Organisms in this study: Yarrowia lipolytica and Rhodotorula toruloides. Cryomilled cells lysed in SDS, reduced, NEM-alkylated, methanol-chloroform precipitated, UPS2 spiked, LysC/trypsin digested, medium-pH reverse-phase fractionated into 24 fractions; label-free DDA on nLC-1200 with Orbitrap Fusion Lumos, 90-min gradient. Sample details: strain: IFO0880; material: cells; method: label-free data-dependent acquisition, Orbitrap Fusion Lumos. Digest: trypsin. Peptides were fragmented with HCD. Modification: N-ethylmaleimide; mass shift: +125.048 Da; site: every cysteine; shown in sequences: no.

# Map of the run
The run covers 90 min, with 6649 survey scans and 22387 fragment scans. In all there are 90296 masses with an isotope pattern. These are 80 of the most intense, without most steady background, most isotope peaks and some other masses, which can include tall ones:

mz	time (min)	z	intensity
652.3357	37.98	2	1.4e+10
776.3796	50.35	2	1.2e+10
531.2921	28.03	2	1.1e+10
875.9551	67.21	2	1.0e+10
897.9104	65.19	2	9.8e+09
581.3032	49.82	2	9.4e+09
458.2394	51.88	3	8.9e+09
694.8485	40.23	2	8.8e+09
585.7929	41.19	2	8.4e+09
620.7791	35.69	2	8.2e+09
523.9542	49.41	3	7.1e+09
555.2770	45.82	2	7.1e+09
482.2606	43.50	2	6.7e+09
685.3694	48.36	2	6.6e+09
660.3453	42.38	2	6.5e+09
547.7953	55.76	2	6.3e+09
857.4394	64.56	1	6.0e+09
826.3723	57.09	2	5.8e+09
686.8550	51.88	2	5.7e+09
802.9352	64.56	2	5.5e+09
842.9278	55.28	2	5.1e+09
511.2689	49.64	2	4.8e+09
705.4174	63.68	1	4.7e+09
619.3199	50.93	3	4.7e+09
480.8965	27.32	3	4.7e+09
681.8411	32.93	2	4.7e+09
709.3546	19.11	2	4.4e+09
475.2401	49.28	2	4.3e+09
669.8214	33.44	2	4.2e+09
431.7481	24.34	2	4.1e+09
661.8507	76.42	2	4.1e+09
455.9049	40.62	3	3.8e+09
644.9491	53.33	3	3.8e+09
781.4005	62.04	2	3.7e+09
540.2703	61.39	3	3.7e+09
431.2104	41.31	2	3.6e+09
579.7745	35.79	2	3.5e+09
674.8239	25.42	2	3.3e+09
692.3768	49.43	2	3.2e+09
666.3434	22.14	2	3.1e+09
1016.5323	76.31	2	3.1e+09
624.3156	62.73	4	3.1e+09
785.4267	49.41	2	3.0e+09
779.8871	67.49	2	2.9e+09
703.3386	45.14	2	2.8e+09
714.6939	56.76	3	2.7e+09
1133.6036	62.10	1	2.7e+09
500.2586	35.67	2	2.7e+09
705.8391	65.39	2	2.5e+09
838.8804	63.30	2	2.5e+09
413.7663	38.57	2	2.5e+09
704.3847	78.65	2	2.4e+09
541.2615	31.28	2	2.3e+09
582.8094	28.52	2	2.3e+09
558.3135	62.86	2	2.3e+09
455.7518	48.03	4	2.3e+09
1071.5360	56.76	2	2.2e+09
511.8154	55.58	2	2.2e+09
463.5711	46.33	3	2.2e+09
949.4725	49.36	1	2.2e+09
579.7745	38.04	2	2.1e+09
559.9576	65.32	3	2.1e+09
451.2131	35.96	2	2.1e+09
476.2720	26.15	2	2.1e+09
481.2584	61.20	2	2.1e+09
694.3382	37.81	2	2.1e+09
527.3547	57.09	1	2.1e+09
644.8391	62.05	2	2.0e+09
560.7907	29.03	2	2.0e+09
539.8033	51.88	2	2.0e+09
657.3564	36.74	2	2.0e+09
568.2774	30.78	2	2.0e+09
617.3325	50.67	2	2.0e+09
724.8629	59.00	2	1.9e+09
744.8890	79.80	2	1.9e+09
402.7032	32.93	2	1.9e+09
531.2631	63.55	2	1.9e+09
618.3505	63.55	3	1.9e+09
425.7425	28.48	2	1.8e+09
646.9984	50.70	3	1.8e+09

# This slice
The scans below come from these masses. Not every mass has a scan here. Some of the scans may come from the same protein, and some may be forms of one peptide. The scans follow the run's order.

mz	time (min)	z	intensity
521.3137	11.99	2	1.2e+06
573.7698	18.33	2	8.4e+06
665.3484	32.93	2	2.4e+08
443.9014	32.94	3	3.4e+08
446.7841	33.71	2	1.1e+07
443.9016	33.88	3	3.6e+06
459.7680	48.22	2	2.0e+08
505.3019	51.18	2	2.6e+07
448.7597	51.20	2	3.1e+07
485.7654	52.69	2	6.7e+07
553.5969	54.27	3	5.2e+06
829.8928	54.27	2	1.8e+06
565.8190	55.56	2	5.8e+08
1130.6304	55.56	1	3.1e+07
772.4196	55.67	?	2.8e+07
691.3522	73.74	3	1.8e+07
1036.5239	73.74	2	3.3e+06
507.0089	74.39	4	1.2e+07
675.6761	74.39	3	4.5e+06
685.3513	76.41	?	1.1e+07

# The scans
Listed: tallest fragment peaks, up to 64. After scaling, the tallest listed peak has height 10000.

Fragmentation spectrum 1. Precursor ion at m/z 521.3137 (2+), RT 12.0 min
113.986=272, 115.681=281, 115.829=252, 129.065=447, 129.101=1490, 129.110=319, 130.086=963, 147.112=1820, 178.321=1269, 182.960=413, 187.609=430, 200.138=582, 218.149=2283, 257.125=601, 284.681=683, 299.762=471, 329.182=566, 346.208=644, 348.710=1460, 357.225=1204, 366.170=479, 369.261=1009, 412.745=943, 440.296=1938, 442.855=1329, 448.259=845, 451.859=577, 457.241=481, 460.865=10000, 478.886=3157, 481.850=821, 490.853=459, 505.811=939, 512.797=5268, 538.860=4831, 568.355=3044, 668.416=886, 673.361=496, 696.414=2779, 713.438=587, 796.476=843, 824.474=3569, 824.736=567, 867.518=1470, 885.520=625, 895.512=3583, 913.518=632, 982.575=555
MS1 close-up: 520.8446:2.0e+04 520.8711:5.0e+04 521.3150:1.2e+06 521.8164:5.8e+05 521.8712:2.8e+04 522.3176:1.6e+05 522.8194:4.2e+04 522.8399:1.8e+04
Identified fragments: 147.112 (y1 +K), 218.149 (y2 +A), 346.208 (y3 +Q), 673.361 (y6 +AQQ), 885.520 (y8 +VL), 369.261 (b3 +RVL), 440.296 (b4 +A), 568.355 (b5 +Q), 284.681 (b5²⁺), 696.414 (b6 +Q), 348.710 (b6²⁺), 824.474 (b7 +Q), 412.745 (b7²⁺), 895.512 (b8 +A), 448.259 (b8²⁺), 129.101 (y1-H2O), 130.086 (y1-NH3), 200.138 (y2-H2O), 329.182 (y3-NH3), 457.241 (y4-NH3), 668.416 (a6), 796.476 (a7), 867.518 (a8), 512.797 (precursor-NH3²⁺), 257.125 (internal QQ)
Sequence: RVLAQQQAK
ID confidence: fairly high, 90%

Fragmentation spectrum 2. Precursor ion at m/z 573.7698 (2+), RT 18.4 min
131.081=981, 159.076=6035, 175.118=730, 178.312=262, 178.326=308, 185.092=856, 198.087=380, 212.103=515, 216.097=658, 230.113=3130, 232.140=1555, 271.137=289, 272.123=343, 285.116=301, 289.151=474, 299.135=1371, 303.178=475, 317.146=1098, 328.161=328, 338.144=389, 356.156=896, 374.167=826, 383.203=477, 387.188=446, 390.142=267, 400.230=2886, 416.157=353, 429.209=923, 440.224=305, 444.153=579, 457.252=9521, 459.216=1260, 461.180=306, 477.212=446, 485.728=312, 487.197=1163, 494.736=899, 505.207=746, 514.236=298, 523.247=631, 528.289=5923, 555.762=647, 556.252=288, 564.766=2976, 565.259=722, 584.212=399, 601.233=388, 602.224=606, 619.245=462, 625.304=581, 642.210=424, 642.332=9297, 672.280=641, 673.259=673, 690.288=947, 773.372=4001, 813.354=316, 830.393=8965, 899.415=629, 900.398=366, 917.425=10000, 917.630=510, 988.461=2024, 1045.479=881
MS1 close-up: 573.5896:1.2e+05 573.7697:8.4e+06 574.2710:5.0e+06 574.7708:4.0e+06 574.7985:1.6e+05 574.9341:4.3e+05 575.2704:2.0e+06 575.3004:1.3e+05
Identified fragments: 175.118 (y1 +R), 232.140 (y2 +G), 303.178 (y3 +A), 400.230 (y4 +P), 457.252 (y5 +G), 528.289 (y6 +A), 642.332 (y7 +N), 773.372 (y8 +M), 387.188 (y8²⁺), 830.393 (y9 +G), 917.425 (y10 +S), 459.216 (y10²⁺), 988.461 (y11 +A), 494.736 (y11²⁺), 1045.479 (y12 +G), 523.247 (y12²⁺), 159.076 (b2 +TG), 230.113 (b3 +A), 317.146 (b4 +S), 374.167 (b5 +G), 505.207 (b6 +M), 619.245 (b7 +N), 690.288 (b8 +A), 383.203 (y4-NH3), 440.224 (y5-NH3), 625.304 (y7-NH3), 899.415 (y10-H2O), 900.398 (y10-NH3), 485.728 (y11-H2O²⁺), 514.236 (y12-H2O²⁺), 212.103 (b3-H2O), 299.135 (b4-H2O), 356.156 (b5-H2O), 487.197 (b6-H2O), 601.233 (b7-H2O), 602.224 (b7-NH3), 672.280 (b8-H2O), 673.259 (b8-NH3), 131.081 (a2), 289.151 (a4), 477.212 (a6), 564.766 (precursor-H2O²⁺), 565.259 (precursor-NH3²⁺), 198.087 (internal GAS-H2O), 216.097 (internal GAS), 390.142 (internal SGMN)
Sequence: TGASGMNAGPAGR
ID confidence: high, 99%

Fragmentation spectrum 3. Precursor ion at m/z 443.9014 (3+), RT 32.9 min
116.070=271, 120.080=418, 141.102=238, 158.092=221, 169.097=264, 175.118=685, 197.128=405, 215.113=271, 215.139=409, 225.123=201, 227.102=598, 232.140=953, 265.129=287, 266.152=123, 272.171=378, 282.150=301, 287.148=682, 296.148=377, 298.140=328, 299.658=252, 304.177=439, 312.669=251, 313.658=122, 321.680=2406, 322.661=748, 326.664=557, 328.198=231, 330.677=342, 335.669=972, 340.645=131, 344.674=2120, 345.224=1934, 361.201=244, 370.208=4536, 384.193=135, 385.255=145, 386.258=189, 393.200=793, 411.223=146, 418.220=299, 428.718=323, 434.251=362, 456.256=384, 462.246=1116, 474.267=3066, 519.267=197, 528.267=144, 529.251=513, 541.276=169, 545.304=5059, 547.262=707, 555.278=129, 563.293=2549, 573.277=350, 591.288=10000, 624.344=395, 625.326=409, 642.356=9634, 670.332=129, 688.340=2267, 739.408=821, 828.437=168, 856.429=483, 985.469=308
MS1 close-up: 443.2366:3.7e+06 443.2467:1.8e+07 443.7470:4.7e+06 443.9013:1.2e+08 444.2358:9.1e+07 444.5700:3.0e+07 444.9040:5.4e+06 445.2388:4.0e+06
Identified fragments: 175.118 (y1 +R), 232.140 (y2 +G), 345.224 (y3 +L), 474.267 (y4 +E), 545.304 (y5 +A), 642.356 (y6 +P), 321.680 (y6²⁺), 739.408 (y7 +P), 370.208 (y7²⁺), 304.177 (b2 +FR), 361.201 (b3 +G), 462.246 (b4 +T), 591.288 (b5 +E), 296.148 (b5²⁺), 688.340 (b6 +P), 344.674 (b6²⁺), 393.200 (b7²⁺ +P), 856.429 (b8 +A), 428.718 (b8²⁺), 985.469 (b9 +E), 158.092 (y1-NH3), 215.113 (y2-NH3), 328.198 (y3-NH3), 456.256 (y4-H2O), 624.344 (y6-H2O), 625.326 (y6-NH3), 287.148 (b2-NH3), 573.277 (b5-H2O), 670.332 (b6-H2O), 335.669 (b6-H2O²⁺), 384.193 (b7-H2O²⁺), 434.251 (a4), 563.293 (a5), 828.437 (a8), 141.102 (internal PA-CO), 169.097 (internal PA), 227.102 (internal EP), 298.140 (internal PAE), 411.223 (internal PAEL), 120.080 (F immonium)
Sequence: FRGTEPPAELGR
ID confidence: high, 99%

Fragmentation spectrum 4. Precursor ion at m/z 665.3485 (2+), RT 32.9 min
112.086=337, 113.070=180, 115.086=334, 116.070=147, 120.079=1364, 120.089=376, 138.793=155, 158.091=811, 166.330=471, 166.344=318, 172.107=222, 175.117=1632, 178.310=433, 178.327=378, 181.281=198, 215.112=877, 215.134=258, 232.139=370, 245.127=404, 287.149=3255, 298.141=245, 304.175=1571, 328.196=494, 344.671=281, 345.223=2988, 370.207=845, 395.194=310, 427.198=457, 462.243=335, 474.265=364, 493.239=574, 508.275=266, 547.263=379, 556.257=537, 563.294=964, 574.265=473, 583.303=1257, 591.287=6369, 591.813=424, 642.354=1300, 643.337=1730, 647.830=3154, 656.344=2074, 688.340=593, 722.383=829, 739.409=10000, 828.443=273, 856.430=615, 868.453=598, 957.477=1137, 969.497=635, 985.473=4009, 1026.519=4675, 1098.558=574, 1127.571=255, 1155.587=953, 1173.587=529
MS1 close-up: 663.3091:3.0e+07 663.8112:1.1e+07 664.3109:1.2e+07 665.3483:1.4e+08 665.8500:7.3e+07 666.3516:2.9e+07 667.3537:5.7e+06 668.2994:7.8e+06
Same neutral mass as scan 3, in a different charge state and at about the same time. Shared peaks include scan 3's b9, y1, y2, y3, y4, y6, y7 and y7²⁺.
Identified fragments: 175.117 (y1 +R), 232.139 (y2 +G), 345.223 (y3 +L), 474.265 (y4 +E), 642.354 (y6 +PA), 739.409 (y7 +P), 370.207 (y7²⁺), 868.453 (y8 +E), 969.497 (y9 +T), 1026.519 (y10 +G), 591.813 (y11²⁺ +R), 304.175 (b2 +FR), 462.243 (b4 +GT), 591.287 (b5 +E), 688.340 (b6 +P), 344.671 (b6²⁺), 856.430 (b8 +PA), 985.473 (b9 +E), 493.239 (b9²⁺), 1098.558 (b10 +L), 1155.587 (b11 +G), 158.091 (y1-NH3), 215.112 (y2-NH3), 328.196 (y3-NH3), 722.383 (y7-NH3), 583.303 (y11-NH3²⁺), 287.149 (b2-NH3), 574.265 (b5-NH3), 563.294 (a5), 957.477 (a9), 656.344 (precursor-H2O²⁺), 298.141 (internal PAE), 395.194 (internal EPPA), 508.275 (internal PPAEL), 112.086 (R-NH3 immonium), 120.079 (F immonium)
Sequence: FRGTEPPAELGR
ID confidence: high, 99%

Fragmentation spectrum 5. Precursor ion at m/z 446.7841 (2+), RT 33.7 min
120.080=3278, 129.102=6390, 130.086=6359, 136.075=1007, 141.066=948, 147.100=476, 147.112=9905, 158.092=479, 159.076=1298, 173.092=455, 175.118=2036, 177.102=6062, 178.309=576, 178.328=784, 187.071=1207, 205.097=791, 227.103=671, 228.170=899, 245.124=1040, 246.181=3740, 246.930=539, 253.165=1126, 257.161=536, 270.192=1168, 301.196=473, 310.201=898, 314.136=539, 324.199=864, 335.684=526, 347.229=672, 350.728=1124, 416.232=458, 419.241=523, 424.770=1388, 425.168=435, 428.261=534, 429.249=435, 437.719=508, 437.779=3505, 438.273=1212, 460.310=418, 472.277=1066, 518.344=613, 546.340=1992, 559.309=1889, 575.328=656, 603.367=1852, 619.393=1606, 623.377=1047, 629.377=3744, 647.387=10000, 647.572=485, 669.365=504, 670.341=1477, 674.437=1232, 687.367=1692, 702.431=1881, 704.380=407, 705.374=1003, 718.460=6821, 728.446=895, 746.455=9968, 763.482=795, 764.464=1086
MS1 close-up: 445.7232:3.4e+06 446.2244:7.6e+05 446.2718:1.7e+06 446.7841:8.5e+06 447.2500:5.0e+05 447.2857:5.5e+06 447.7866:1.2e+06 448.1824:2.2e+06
Identified fragments: 147.112 (y1 +K), 246.181 (y2 +V), 347.229 (y3 +T), 460.310 (y4 +L), 623.377 (y5 +Y), 270.192 (b2 +LR), 546.340 (b4 +YL), 647.387 (b5 +T), 324.199 (b5²⁺), 746.455 (b6 +V), 129.102 (y1-H2O), 130.086 (y1-NH3), 228.170 (y2-H2O), 253.165 (b2-NH3), 416.232 (b3-NH3), 629.377 (b5-H2O), 728.446 (b6-H2O), 518.344 (a4), 619.393 (a5), 718.460 (a6), 437.779 (precursor-H2O²⁺), 438.273 (precursor-NH3²⁺), 136.075 (Y immonium)
Sequence: LRYLTVK
ID confidence: high, 98%

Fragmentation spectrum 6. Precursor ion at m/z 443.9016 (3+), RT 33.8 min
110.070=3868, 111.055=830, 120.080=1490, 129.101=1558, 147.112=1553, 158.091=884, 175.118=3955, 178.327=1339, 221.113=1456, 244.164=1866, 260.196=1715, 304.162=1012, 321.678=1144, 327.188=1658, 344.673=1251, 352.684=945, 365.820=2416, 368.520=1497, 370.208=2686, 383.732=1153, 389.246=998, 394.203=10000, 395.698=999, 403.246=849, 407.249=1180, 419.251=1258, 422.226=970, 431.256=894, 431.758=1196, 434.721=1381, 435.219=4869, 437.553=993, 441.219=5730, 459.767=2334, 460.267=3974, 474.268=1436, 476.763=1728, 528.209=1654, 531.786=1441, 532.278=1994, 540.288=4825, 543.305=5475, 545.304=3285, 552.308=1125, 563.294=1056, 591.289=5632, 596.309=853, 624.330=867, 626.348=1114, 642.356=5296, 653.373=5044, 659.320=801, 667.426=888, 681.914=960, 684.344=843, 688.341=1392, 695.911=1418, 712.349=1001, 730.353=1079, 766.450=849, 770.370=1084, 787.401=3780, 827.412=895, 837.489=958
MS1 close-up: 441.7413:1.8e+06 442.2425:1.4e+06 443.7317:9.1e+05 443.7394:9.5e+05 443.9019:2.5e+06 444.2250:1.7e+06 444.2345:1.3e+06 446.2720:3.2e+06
The same neutral mass as scan 4, at another charge. Recurring here: scan 4's b5, b6, b6²⁺, y1, y4, y6 and y7²⁺.
Identified fragments: 175.118 (y1 +R), 474.268 (y4 +ELG), 545.304 (y5 +A), 642.356 (y6 +P), 321.678 (y6²⁺), 370.208 (y7²⁺ +P), 434.721 (y8²⁺ +E), 591.289 (b5), 688.341 (b6 +P), 344.673 (b6²⁺), 158.091 (y1-NH3), 563.294 (a5), 120.080 (F immonium)
Sequence: FRGTEPPAELGR
ID confidence: high, 99%

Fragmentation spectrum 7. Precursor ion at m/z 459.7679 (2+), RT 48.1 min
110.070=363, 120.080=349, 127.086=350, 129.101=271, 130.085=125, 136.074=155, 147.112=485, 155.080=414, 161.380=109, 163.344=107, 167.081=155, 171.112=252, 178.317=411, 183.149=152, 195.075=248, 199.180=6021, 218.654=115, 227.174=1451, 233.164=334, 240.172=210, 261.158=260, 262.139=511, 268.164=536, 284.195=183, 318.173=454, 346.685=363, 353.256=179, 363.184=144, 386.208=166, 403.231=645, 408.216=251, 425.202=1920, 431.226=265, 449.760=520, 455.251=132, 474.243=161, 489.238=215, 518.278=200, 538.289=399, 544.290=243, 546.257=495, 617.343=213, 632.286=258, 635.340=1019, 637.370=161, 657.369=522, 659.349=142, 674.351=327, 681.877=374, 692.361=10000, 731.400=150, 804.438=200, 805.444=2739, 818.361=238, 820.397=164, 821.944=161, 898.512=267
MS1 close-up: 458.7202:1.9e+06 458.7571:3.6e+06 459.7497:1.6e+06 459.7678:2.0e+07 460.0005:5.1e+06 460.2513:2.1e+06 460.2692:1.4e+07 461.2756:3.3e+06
Identified fragments: 147.112 (y1 +K), 262.139 (y2 +D), 425.202 (y3 +Y), 538.289 (y4 +I), 635.340 (y5 +P), 318.173 (y5²⁺), 692.361 (y6 +G), 346.685 (y6²⁺), 805.444 (y7 +L), 403.231 (y7²⁺), 227.174 (b2 +LL), 284.195 (b3 +G), 129.101 (y1-H2O), 130.085 (y1-NH3), 674.351 (y6-H2O), 199.180 (a2), 127.086 (internal GP-CO), 155.080 (internal GP), 171.112 (internal LG), 268.164 (internal LGP), 431.226 (internal GPIY), 136.074 (Y immonium)
Sequence: LLGPIYDK
ID confidence: high, 99%

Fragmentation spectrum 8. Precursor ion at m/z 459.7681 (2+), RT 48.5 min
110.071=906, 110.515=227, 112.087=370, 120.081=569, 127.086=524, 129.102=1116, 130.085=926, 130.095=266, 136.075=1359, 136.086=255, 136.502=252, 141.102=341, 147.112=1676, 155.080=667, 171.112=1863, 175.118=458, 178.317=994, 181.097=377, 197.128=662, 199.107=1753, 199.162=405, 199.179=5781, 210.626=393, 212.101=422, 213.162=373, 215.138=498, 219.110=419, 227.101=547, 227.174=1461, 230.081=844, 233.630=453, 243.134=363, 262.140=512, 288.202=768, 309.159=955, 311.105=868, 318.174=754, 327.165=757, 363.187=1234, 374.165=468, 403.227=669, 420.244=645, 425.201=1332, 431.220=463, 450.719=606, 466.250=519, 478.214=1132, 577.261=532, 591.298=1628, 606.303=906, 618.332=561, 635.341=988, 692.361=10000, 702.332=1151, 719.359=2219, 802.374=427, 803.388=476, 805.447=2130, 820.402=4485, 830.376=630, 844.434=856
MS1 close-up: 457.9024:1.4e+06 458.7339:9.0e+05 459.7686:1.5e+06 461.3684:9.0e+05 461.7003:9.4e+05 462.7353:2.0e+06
The same precursor as scan 7 and at about the same time. Shared peaks include that scan's y1, y2, y3, y5, y5²⁺, y6, y7 and y7²⁺.
Identified fragments: 147.112 (y1 +K), 262.140 (y2 +D), 425.201 (y3 +Y), 635.341 (y5 +PI), 318.174 (y5²⁺), 692.361 (y6 +G), 805.447 (y7 +L), 403.227 (y7²⁺), 227.174 (b2 +LL), 129.102 (y1-H2O), 130.085 (y1-NH3), 199.179 (a2), 127.086 (internal GP-CO), 155.080 (internal GP), 171.112 (internal LG), 136.075 (Y immonium)
Sequence: LLGPIYDK
ID confidence: high, 98%

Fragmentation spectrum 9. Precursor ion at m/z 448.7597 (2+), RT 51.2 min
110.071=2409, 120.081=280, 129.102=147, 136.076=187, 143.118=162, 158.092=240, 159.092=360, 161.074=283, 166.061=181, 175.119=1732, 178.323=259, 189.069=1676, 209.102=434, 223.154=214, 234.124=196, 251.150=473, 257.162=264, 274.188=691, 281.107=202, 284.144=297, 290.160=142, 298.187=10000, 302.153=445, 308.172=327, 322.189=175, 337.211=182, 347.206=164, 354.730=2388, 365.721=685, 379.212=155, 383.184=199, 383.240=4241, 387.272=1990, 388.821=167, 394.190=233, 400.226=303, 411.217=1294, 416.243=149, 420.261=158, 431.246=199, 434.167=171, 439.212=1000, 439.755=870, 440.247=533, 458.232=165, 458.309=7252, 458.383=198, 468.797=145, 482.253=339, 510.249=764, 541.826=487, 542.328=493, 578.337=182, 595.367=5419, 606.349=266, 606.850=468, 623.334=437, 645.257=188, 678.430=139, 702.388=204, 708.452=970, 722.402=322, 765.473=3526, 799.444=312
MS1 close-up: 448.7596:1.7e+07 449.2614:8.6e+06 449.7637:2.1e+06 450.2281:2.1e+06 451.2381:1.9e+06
Identified fragments: 175.119 (y1 +R), 274.188 (y2 +V), 387.272 (y3 +L), 458.309 (y4 +A), 595.367 (y5 +H), 298.187 (y5²⁺), 708.452 (y6 +L), 354.730 (y6²⁺), 765.473 (y7 +G), 383.240 (y7²⁺), 189.069 (b2 +MG), 302.153 (b3 +L), 439.212 (b4 +H), 510.249 (b5 +A), 623.334 (b6 +L), 722.402 (b7 +V), 158.092 (y1-NH3), 257.162 (y2-NH3), 578.337 (y5-NH3), 284.144 (b3-H2O), 161.074 (a2), 411.217 (a4), 482.253 (a5), 439.755 (precursor-H2O²⁺), 440.247 (precursor-NH3²⁺), 209.102 (internal HA), 223.154 (internal LH-CO), 251.150 (internal LH), 308.172 (internal GLH), 322.189 (internal LHA), 379.212 (internal GLHA), 110.071 (H immonium)
Sequence: MGLHALVR
ID confidence: high, 99%

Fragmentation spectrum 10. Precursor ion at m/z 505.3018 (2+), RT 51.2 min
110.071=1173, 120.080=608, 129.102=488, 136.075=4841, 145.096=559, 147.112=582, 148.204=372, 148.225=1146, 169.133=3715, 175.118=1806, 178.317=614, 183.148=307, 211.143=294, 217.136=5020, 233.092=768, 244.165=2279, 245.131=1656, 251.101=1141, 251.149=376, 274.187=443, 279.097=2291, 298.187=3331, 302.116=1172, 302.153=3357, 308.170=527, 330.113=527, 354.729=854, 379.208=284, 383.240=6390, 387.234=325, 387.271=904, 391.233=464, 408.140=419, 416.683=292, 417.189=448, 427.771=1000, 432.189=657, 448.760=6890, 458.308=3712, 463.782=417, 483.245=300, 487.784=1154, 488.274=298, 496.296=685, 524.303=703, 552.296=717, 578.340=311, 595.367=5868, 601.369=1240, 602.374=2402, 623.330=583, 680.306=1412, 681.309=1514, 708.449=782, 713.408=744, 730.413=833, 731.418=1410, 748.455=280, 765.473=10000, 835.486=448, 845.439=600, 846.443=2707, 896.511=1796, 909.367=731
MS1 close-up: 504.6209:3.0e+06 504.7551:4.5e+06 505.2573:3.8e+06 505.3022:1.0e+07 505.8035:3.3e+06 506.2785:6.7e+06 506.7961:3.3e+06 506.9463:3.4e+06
Relative to scan 9, this peptide measures about 113.08 Da heavier. The two peak together, so the shorter may have broken off the longer in the ion source. The peaks in common include scan 9's y3, y4, y5, y5²⁺, y6, y6²⁺, y7 and y7²⁺. Moved by the same mass: that scan's b2 to 302.153 (b3 here), b4 to 552.296 (b5 here), b5 to 623.330 (b6 here), b7 to 835.486 (b8 here).
Identified fragments: 175.118 (y1 +R), 274.187 (y2 +V), 387.271 (y3 +L), 458.308 (y4 +A), 595.367 (y5 +H), 298.187 (y5²⁺), 708.449 (y6 +L), 354.729 (y6²⁺), 765.473 (y7 +G), 383.240 (y7²⁺), 896.511 (y8 +M), 448.760 (y8²⁺), 245.131 (b2 +LM), 302.153 (b3 +G), 552.296 (b5 +LH), 623.330 (b6 +A), 835.486 (b8 +LV), 578.340 (y5-NH3), 217.136 (a2), 524.303 (a5), 496.296 (precursor-H2O²⁺), 251.149 (internal LH), 308.170 (internal GLH), 379.208 (internal GLHA), 110.071 (H immonium)
Sequence: LMGLHALVR
ID confidence: high, 99%
Probably mixed in: YDEPLFPK (2+), giving 147.112 (y1), 244.165 (y2), 279.097 (b2), 391.233 (y3), 408.140 (b3), 601.369 (y5), 730.413 (y6), 845.439 (y7)

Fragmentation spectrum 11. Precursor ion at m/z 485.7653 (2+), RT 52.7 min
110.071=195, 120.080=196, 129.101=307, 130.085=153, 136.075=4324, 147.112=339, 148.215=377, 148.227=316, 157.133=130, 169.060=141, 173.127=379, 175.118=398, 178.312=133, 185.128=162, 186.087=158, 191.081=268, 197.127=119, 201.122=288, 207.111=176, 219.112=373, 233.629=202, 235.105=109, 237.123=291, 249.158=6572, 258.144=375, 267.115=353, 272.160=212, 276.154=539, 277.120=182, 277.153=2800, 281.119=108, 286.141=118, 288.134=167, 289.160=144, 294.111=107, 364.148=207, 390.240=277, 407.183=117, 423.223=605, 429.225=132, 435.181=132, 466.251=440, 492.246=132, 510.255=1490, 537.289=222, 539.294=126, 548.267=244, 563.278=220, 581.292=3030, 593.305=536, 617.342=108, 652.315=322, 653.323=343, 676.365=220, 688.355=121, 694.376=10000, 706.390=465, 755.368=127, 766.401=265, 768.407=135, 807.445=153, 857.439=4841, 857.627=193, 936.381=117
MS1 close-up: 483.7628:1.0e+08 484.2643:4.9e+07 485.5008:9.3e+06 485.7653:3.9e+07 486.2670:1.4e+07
Identified fragments: 147.112 (y1 +K), 276.154 (y2 +E), 423.223 (y3 +F), 510.255 (y4 +S), 581.292 (y5 +A), 694.376 (y6 +L), 857.439 (y7 +Y), 429.225 (y7²⁺), 277.153 (b2 +IY), 390.240 (b3 +L), 129.101 (y1-H2O), 130.085 (y1-NH3), 258.144 (y2-H2O), 492.246 (y4-H2O), 563.278 (y5-H2O), 676.365 (y6-H2O), 249.158 (a2), 157.133 (internal LA-CO), 185.128 (internal LA), 272.160 (internal LAS), 277.120 (internal FE), 364.148 (internal SFE), 120.080 (F immonium), 136.075 (Y immonium)
Sequence: IYLASFEK
ID confidence: high, 99%

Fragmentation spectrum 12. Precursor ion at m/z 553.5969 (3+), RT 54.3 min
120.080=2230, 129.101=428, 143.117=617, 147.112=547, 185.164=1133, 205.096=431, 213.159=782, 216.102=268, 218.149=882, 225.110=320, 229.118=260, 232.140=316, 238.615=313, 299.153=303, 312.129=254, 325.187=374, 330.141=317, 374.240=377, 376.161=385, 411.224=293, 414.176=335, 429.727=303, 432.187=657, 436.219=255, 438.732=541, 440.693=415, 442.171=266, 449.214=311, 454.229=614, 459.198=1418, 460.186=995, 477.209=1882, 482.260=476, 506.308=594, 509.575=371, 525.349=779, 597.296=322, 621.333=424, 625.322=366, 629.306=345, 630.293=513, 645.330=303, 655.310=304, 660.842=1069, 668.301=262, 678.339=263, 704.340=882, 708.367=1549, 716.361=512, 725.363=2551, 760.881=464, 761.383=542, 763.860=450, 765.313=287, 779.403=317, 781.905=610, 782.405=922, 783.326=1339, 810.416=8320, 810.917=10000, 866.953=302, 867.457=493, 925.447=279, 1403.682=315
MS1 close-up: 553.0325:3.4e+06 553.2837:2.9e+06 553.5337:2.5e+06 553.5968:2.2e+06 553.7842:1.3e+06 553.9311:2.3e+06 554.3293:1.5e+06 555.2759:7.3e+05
Identified fragments: 506.308 (y4), 621.333 (y5 +D), 708.367 (y6 +S), 779.403 (y7 +A), 438.732 (y8²⁺ +P), 668.301 (b6), 783.326 (b7 +D), 440.693 (b8²⁺ +P), 429.727 (y8-H2O²⁺), 763.860 (y14-NH3²⁺), 765.313 (b7-H2O), 120.080 (F immonium)
Sequence: DSQHTVDPASDFLAR
ID confidence: fairly high, 90%

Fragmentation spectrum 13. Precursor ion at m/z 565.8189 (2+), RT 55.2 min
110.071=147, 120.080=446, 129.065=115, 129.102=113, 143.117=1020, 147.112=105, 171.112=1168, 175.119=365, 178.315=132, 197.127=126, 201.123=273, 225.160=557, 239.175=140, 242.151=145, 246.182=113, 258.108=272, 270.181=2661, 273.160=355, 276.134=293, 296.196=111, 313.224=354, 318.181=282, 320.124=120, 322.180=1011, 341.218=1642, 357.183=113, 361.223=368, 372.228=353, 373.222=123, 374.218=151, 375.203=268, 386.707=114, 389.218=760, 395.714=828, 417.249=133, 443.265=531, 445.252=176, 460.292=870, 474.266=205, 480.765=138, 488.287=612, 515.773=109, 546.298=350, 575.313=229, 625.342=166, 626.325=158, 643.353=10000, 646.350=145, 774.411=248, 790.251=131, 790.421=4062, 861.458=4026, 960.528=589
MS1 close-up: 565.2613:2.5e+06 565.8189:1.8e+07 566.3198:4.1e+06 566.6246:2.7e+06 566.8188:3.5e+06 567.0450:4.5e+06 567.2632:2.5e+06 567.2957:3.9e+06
Identified fragments: 175.119 (y1 +R), 374.218 (y3 +AQ), 445.252 (y4 +A), 546.298 (y5 +T), 643.353 (y6 +P), 322.180 (y6²⁺), 790.421 (y7 +F), 395.714 (y7²⁺), 861.458 (y8 +A), 960.528 (y9 +V), 480.765 (y9²⁺), 171.112 (b2 +GL), 270.181 (b3 +V), 341.218 (b4 +A), 488.287 (b5 +F), 625.342 (y6-H2O), 626.325 (y6-NH3), 386.707 (y7-H2O²⁺), 143.117 (a2), 313.224 (a4), 460.292 (a5), 318.181 (internal VAF), 120.080 (F immonium)
Sequence: GLVAFPTAAQR
ID confidence: high, 99%

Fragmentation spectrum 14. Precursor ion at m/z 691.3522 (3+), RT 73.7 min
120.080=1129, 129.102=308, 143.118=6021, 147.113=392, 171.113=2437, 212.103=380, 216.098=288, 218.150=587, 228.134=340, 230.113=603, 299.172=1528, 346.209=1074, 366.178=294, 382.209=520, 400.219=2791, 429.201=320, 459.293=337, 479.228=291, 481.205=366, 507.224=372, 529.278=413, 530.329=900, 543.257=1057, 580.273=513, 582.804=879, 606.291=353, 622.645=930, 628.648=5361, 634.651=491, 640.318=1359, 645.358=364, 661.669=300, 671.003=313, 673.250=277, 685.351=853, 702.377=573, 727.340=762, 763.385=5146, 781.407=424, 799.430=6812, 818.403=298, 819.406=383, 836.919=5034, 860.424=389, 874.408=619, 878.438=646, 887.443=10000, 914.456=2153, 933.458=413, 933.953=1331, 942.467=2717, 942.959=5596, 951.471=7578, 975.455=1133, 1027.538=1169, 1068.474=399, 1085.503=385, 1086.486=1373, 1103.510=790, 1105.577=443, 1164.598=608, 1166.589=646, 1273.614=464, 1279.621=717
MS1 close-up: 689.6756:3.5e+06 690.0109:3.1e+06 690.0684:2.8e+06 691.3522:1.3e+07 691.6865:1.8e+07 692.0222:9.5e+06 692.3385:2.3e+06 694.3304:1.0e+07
Identified fragments: 147.113 (y1 +K), 218.150 (y2 +A), 346.209 (y4 +GA), 459.293 (y5 +I), 530.329 (y6 +A), 645.358 (y7 +D), 702.377 (y8 +G), 799.430 (y9 +P), 914.456 (y10 +D), 1027.538 (y11 +L), 1164.598 (y12 +H), 582.804 (y12²⁺), 1279.621 (y13 +D), 640.318 (y13²⁺), 763.385 (y15²⁺ +FV), 836.919 (y16²⁺ +F), 887.443 (y17²⁺ +T), 951.471 (y18²⁺ +Q), 634.651 (y18³⁺), 171.113 (b2 +AV), 299.172 (b3 +Q), 400.219 (b4 +T), 1273.614 (b11), 129.102 (y1-H2O), 878.438 (y17-H2O²⁺), 942.467 (y18-H2O²⁺), 942.959 (y18-NH3²⁺), 382.209 (b4-H2O), 529.278 (b5-H2O), 143.118 (a2), 685.351 (precursor-H2O³⁺), 212.103 (internal QT-H2O), 228.134 (internal VQ), 230.113 (internal QT), 366.178 (internal DHL), 481.205 (internal DHLD), 120.080 (F immonium)
Sequence: AVQTFFVDHLDPGDAIGAAK
ID confidence: high, 99%

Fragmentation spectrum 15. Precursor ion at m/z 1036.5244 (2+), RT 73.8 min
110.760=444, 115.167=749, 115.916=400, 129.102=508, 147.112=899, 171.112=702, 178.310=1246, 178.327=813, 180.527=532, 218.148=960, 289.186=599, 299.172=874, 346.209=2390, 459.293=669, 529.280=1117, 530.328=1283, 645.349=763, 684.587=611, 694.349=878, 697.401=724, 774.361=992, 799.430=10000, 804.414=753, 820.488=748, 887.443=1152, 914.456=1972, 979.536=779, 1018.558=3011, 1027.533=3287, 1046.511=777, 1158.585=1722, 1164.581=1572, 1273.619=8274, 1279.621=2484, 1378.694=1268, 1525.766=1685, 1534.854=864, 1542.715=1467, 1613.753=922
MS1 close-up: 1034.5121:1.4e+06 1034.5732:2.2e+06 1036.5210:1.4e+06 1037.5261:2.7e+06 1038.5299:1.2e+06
The same neutral mass as scan 14, in a different charge state and at about the same time. Recurring here: that scan's y6, y7, y9, y10, y11, y12, y13 and y17²⁺.
Identified fragments: 147.112 (y1 +K), 218.148 (y2 +A), 289.186 (y3 +A), 346.209 (y4 +G), 459.293 (y5 +I), 530.328 (y6 +A), 645.349 (y7 +D), 799.430 (y9 +PG), 914.456 (y10 +D), 1027.533 (y11 +L), 1164.581 (y12 +H), 1279.621 (y13 +D), 1378.694 (y14 +V), 1525.766 (y15 +F), 887.443 (y17²⁺ +TF), 171.112 (b2 +AV), 299.172 (b3 +Q), 694.349 (b6 +TFF), 1158.585 (b10), 1273.619 (b11 +D), 1542.715 (b14 +PGD), 1613.753 (b15 +A), 129.102 (y1-H2O), 529.280 (b5-H2O)
Sequence: AVQTFFVDHLDPGDAIGAAK
ID confidence: high, 99%

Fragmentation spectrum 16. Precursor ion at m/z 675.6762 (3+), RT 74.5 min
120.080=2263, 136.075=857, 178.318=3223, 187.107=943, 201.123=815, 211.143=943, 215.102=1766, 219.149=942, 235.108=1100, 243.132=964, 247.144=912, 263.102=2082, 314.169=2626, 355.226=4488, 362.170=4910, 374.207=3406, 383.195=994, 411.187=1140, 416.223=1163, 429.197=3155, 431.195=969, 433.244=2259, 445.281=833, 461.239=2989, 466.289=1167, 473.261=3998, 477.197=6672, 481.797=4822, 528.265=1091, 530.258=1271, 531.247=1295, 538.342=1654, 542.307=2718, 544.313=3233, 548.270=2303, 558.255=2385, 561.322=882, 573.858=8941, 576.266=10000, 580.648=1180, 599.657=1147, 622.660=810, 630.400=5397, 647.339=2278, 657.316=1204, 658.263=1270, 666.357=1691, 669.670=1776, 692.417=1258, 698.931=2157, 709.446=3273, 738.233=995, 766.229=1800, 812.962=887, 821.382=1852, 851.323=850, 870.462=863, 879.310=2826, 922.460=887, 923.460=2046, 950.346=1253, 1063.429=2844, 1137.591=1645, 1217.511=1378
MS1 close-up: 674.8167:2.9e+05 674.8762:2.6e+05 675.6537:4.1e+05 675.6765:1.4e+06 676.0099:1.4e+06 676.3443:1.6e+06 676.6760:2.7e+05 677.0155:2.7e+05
Identified fragments: 709.446 (y6), 355.226 (y6²⁺), 481.797 (y9²⁺ +PGV), 538.342 (y10²⁺ +L), 573.858 (y11²⁺ +A), 630.400 (y12²⁺ +I), 698.931 (y13²⁺ +H), 812.962 (y14²⁺ +C), 542.307 (y14³⁺), 870.462 (y15²⁺ +D), 580.648 (y15³⁺), 599.657 (y16³⁺ +G), 766.229 (b5), 879.310 (b6 +I), 950.346 (b7 +A), 1063.429 (b8 +L), 1217.511 (b10 +PG), 692.417 (y6-NH3), 738.233 (a5), 669.670 (precursor-H2O³⁺)
Sequence: CGDCHIALPGVPALRPR
ID confidence: high, 99%

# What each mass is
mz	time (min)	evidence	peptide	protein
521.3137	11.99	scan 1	RVLAQQQAK	60S ribosomal protein l34 (A0A061AUV7)
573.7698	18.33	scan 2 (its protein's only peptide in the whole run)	TGASGMNAGPAGR	Uncharacterized protein (A0A0K3CFG6) (rests on one peptide)
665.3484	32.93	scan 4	FRGTEPPAELGR	Rab GDP dissociation inhibitor (A0A0K3CII9)
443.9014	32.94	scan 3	FRGTEPPAELGR	Rab GDP dissociation inhibitor (A0A0K3CII9)
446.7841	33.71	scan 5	LRYLTVK	60S ribosomal protein l34 (A0A061AUV7)
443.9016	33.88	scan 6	FRGTEPPAELGR	Rab GDP dissociation inhibitor (A0A0K3CII9)
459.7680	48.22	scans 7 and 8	LLGPIYDK	Rab GDP dissociation inhibitor (A0A0K3CII9)
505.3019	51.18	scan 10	LMGLHALVR	BY PROTMAP: gi|472587693|gb|EMS25189.1| DNA polymerase phi subunit [Rhodosporidium toruloides NP11] gi|647398750|emb|CDR42965.1| RHTO0S07e05952g1_1 [Rhodosporidium toruloides] (A0A0K3CL55)
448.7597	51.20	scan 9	MGLHALVR	BY PROTMAP: gi|472587693|gb|EMS25189.1| DNA polymerase phi subunit [Rhodosporidium toruloides NP11] gi|647398750|emb|CDR42965.1| RHTO0S07e05952g1_1 [Rhodosporidium toruloides] (A0A0K3CL55)
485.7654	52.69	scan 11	IYLASFEK	BY PROTMAP: gi|472587693|gb|EMS25189.1| DNA polymerase phi subunit [Rhodosporidium toruloides NP11] gi|647398750|emb|CDR42965.1| RHTO0S07e05952g1_1 [Rhodosporidium toruloides] (A0A0K3CL55)
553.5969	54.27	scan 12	DSQHTVDPASDFLAR	Clathrin light chain (A0A0K3C3S7)
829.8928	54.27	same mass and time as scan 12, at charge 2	DSQHTVDPASDFLAR	Clathrin light chain (A0A0K3C3S7)
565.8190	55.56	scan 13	GLVAFPTAAQR	RHTO0S03e05490g1_1 (A0A061AS41)
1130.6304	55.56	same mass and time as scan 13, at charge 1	GLVAFPTAAQR	RHTO0S03e05490g1_1 (A0A061AS41)
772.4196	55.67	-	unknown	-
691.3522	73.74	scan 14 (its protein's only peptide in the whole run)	AVQTFFVDHLDPGDAIGAAK	BY PROTMAP: gi|472587293|gb|EMS24792.1| Rho guanyl-nucleotide exchange factor [Rhodosporidium toruloides NP11] gi|647401220|emb|CDR47302.1| RHTO0S14e01948g1_1 [Rhodosporidium toruloides] (A0A0K3CAI0) (rests on one peptide)
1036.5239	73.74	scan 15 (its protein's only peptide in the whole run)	AVQTFFVDHLDPGDAIGAAK	BY PROTMAP: gi|472587293|gb|EMS24792.1| Rho guanyl-nucleotide exchange factor [Rhodosporidium toruloides NP11] gi|647401220|emb|CDR47302.1| RHTO0S14e01948g1_1 [Rhodosporidium toruloides] (A0A0K3CAI0) (rests on one peptide)
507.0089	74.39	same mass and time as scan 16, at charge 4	CGDCHIALPGVPALRPR	60S ribosomal protein l34 (A0A061AUV7)
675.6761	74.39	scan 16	CGDCHIALPGVPALRPR	60S ribosomal protein l34 (A0A061AUV7)
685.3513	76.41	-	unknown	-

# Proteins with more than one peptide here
- Scans 1, 5 and 16: 3 peptides of 60S ribosomal protein l34 (FGENESH: predicted gene_1.465, A0A061AUV7). These scans cover residues 30-36, 44-60 and 103-111 of its 115 residues.
- Scans 3, 4, 6, 7 and 8: 2 peptides of Rab GDP dissociation inhibitor (FGENESH: predicted gene_5.452, A0A0K3CII9). These scans cover residues 55-66 and 382-389 of its 452 residues.
- Scans 9, 10 and 11: 3 peptides of BY PROTMAP: gi|472587693|gb|EMS25189.1| DNA polymerase phi subunit [Rhodosporidium toruloides NP11] gi|647398750|emb|CDR42965.1| RHTO0S07e05952g1_1 [Rhodosporidium toruloides] (FGENESH: predicted gene_7.177, A0A0K3CL55). These scans cover residues 124-132 and 1003-1010 of its 1271 residues.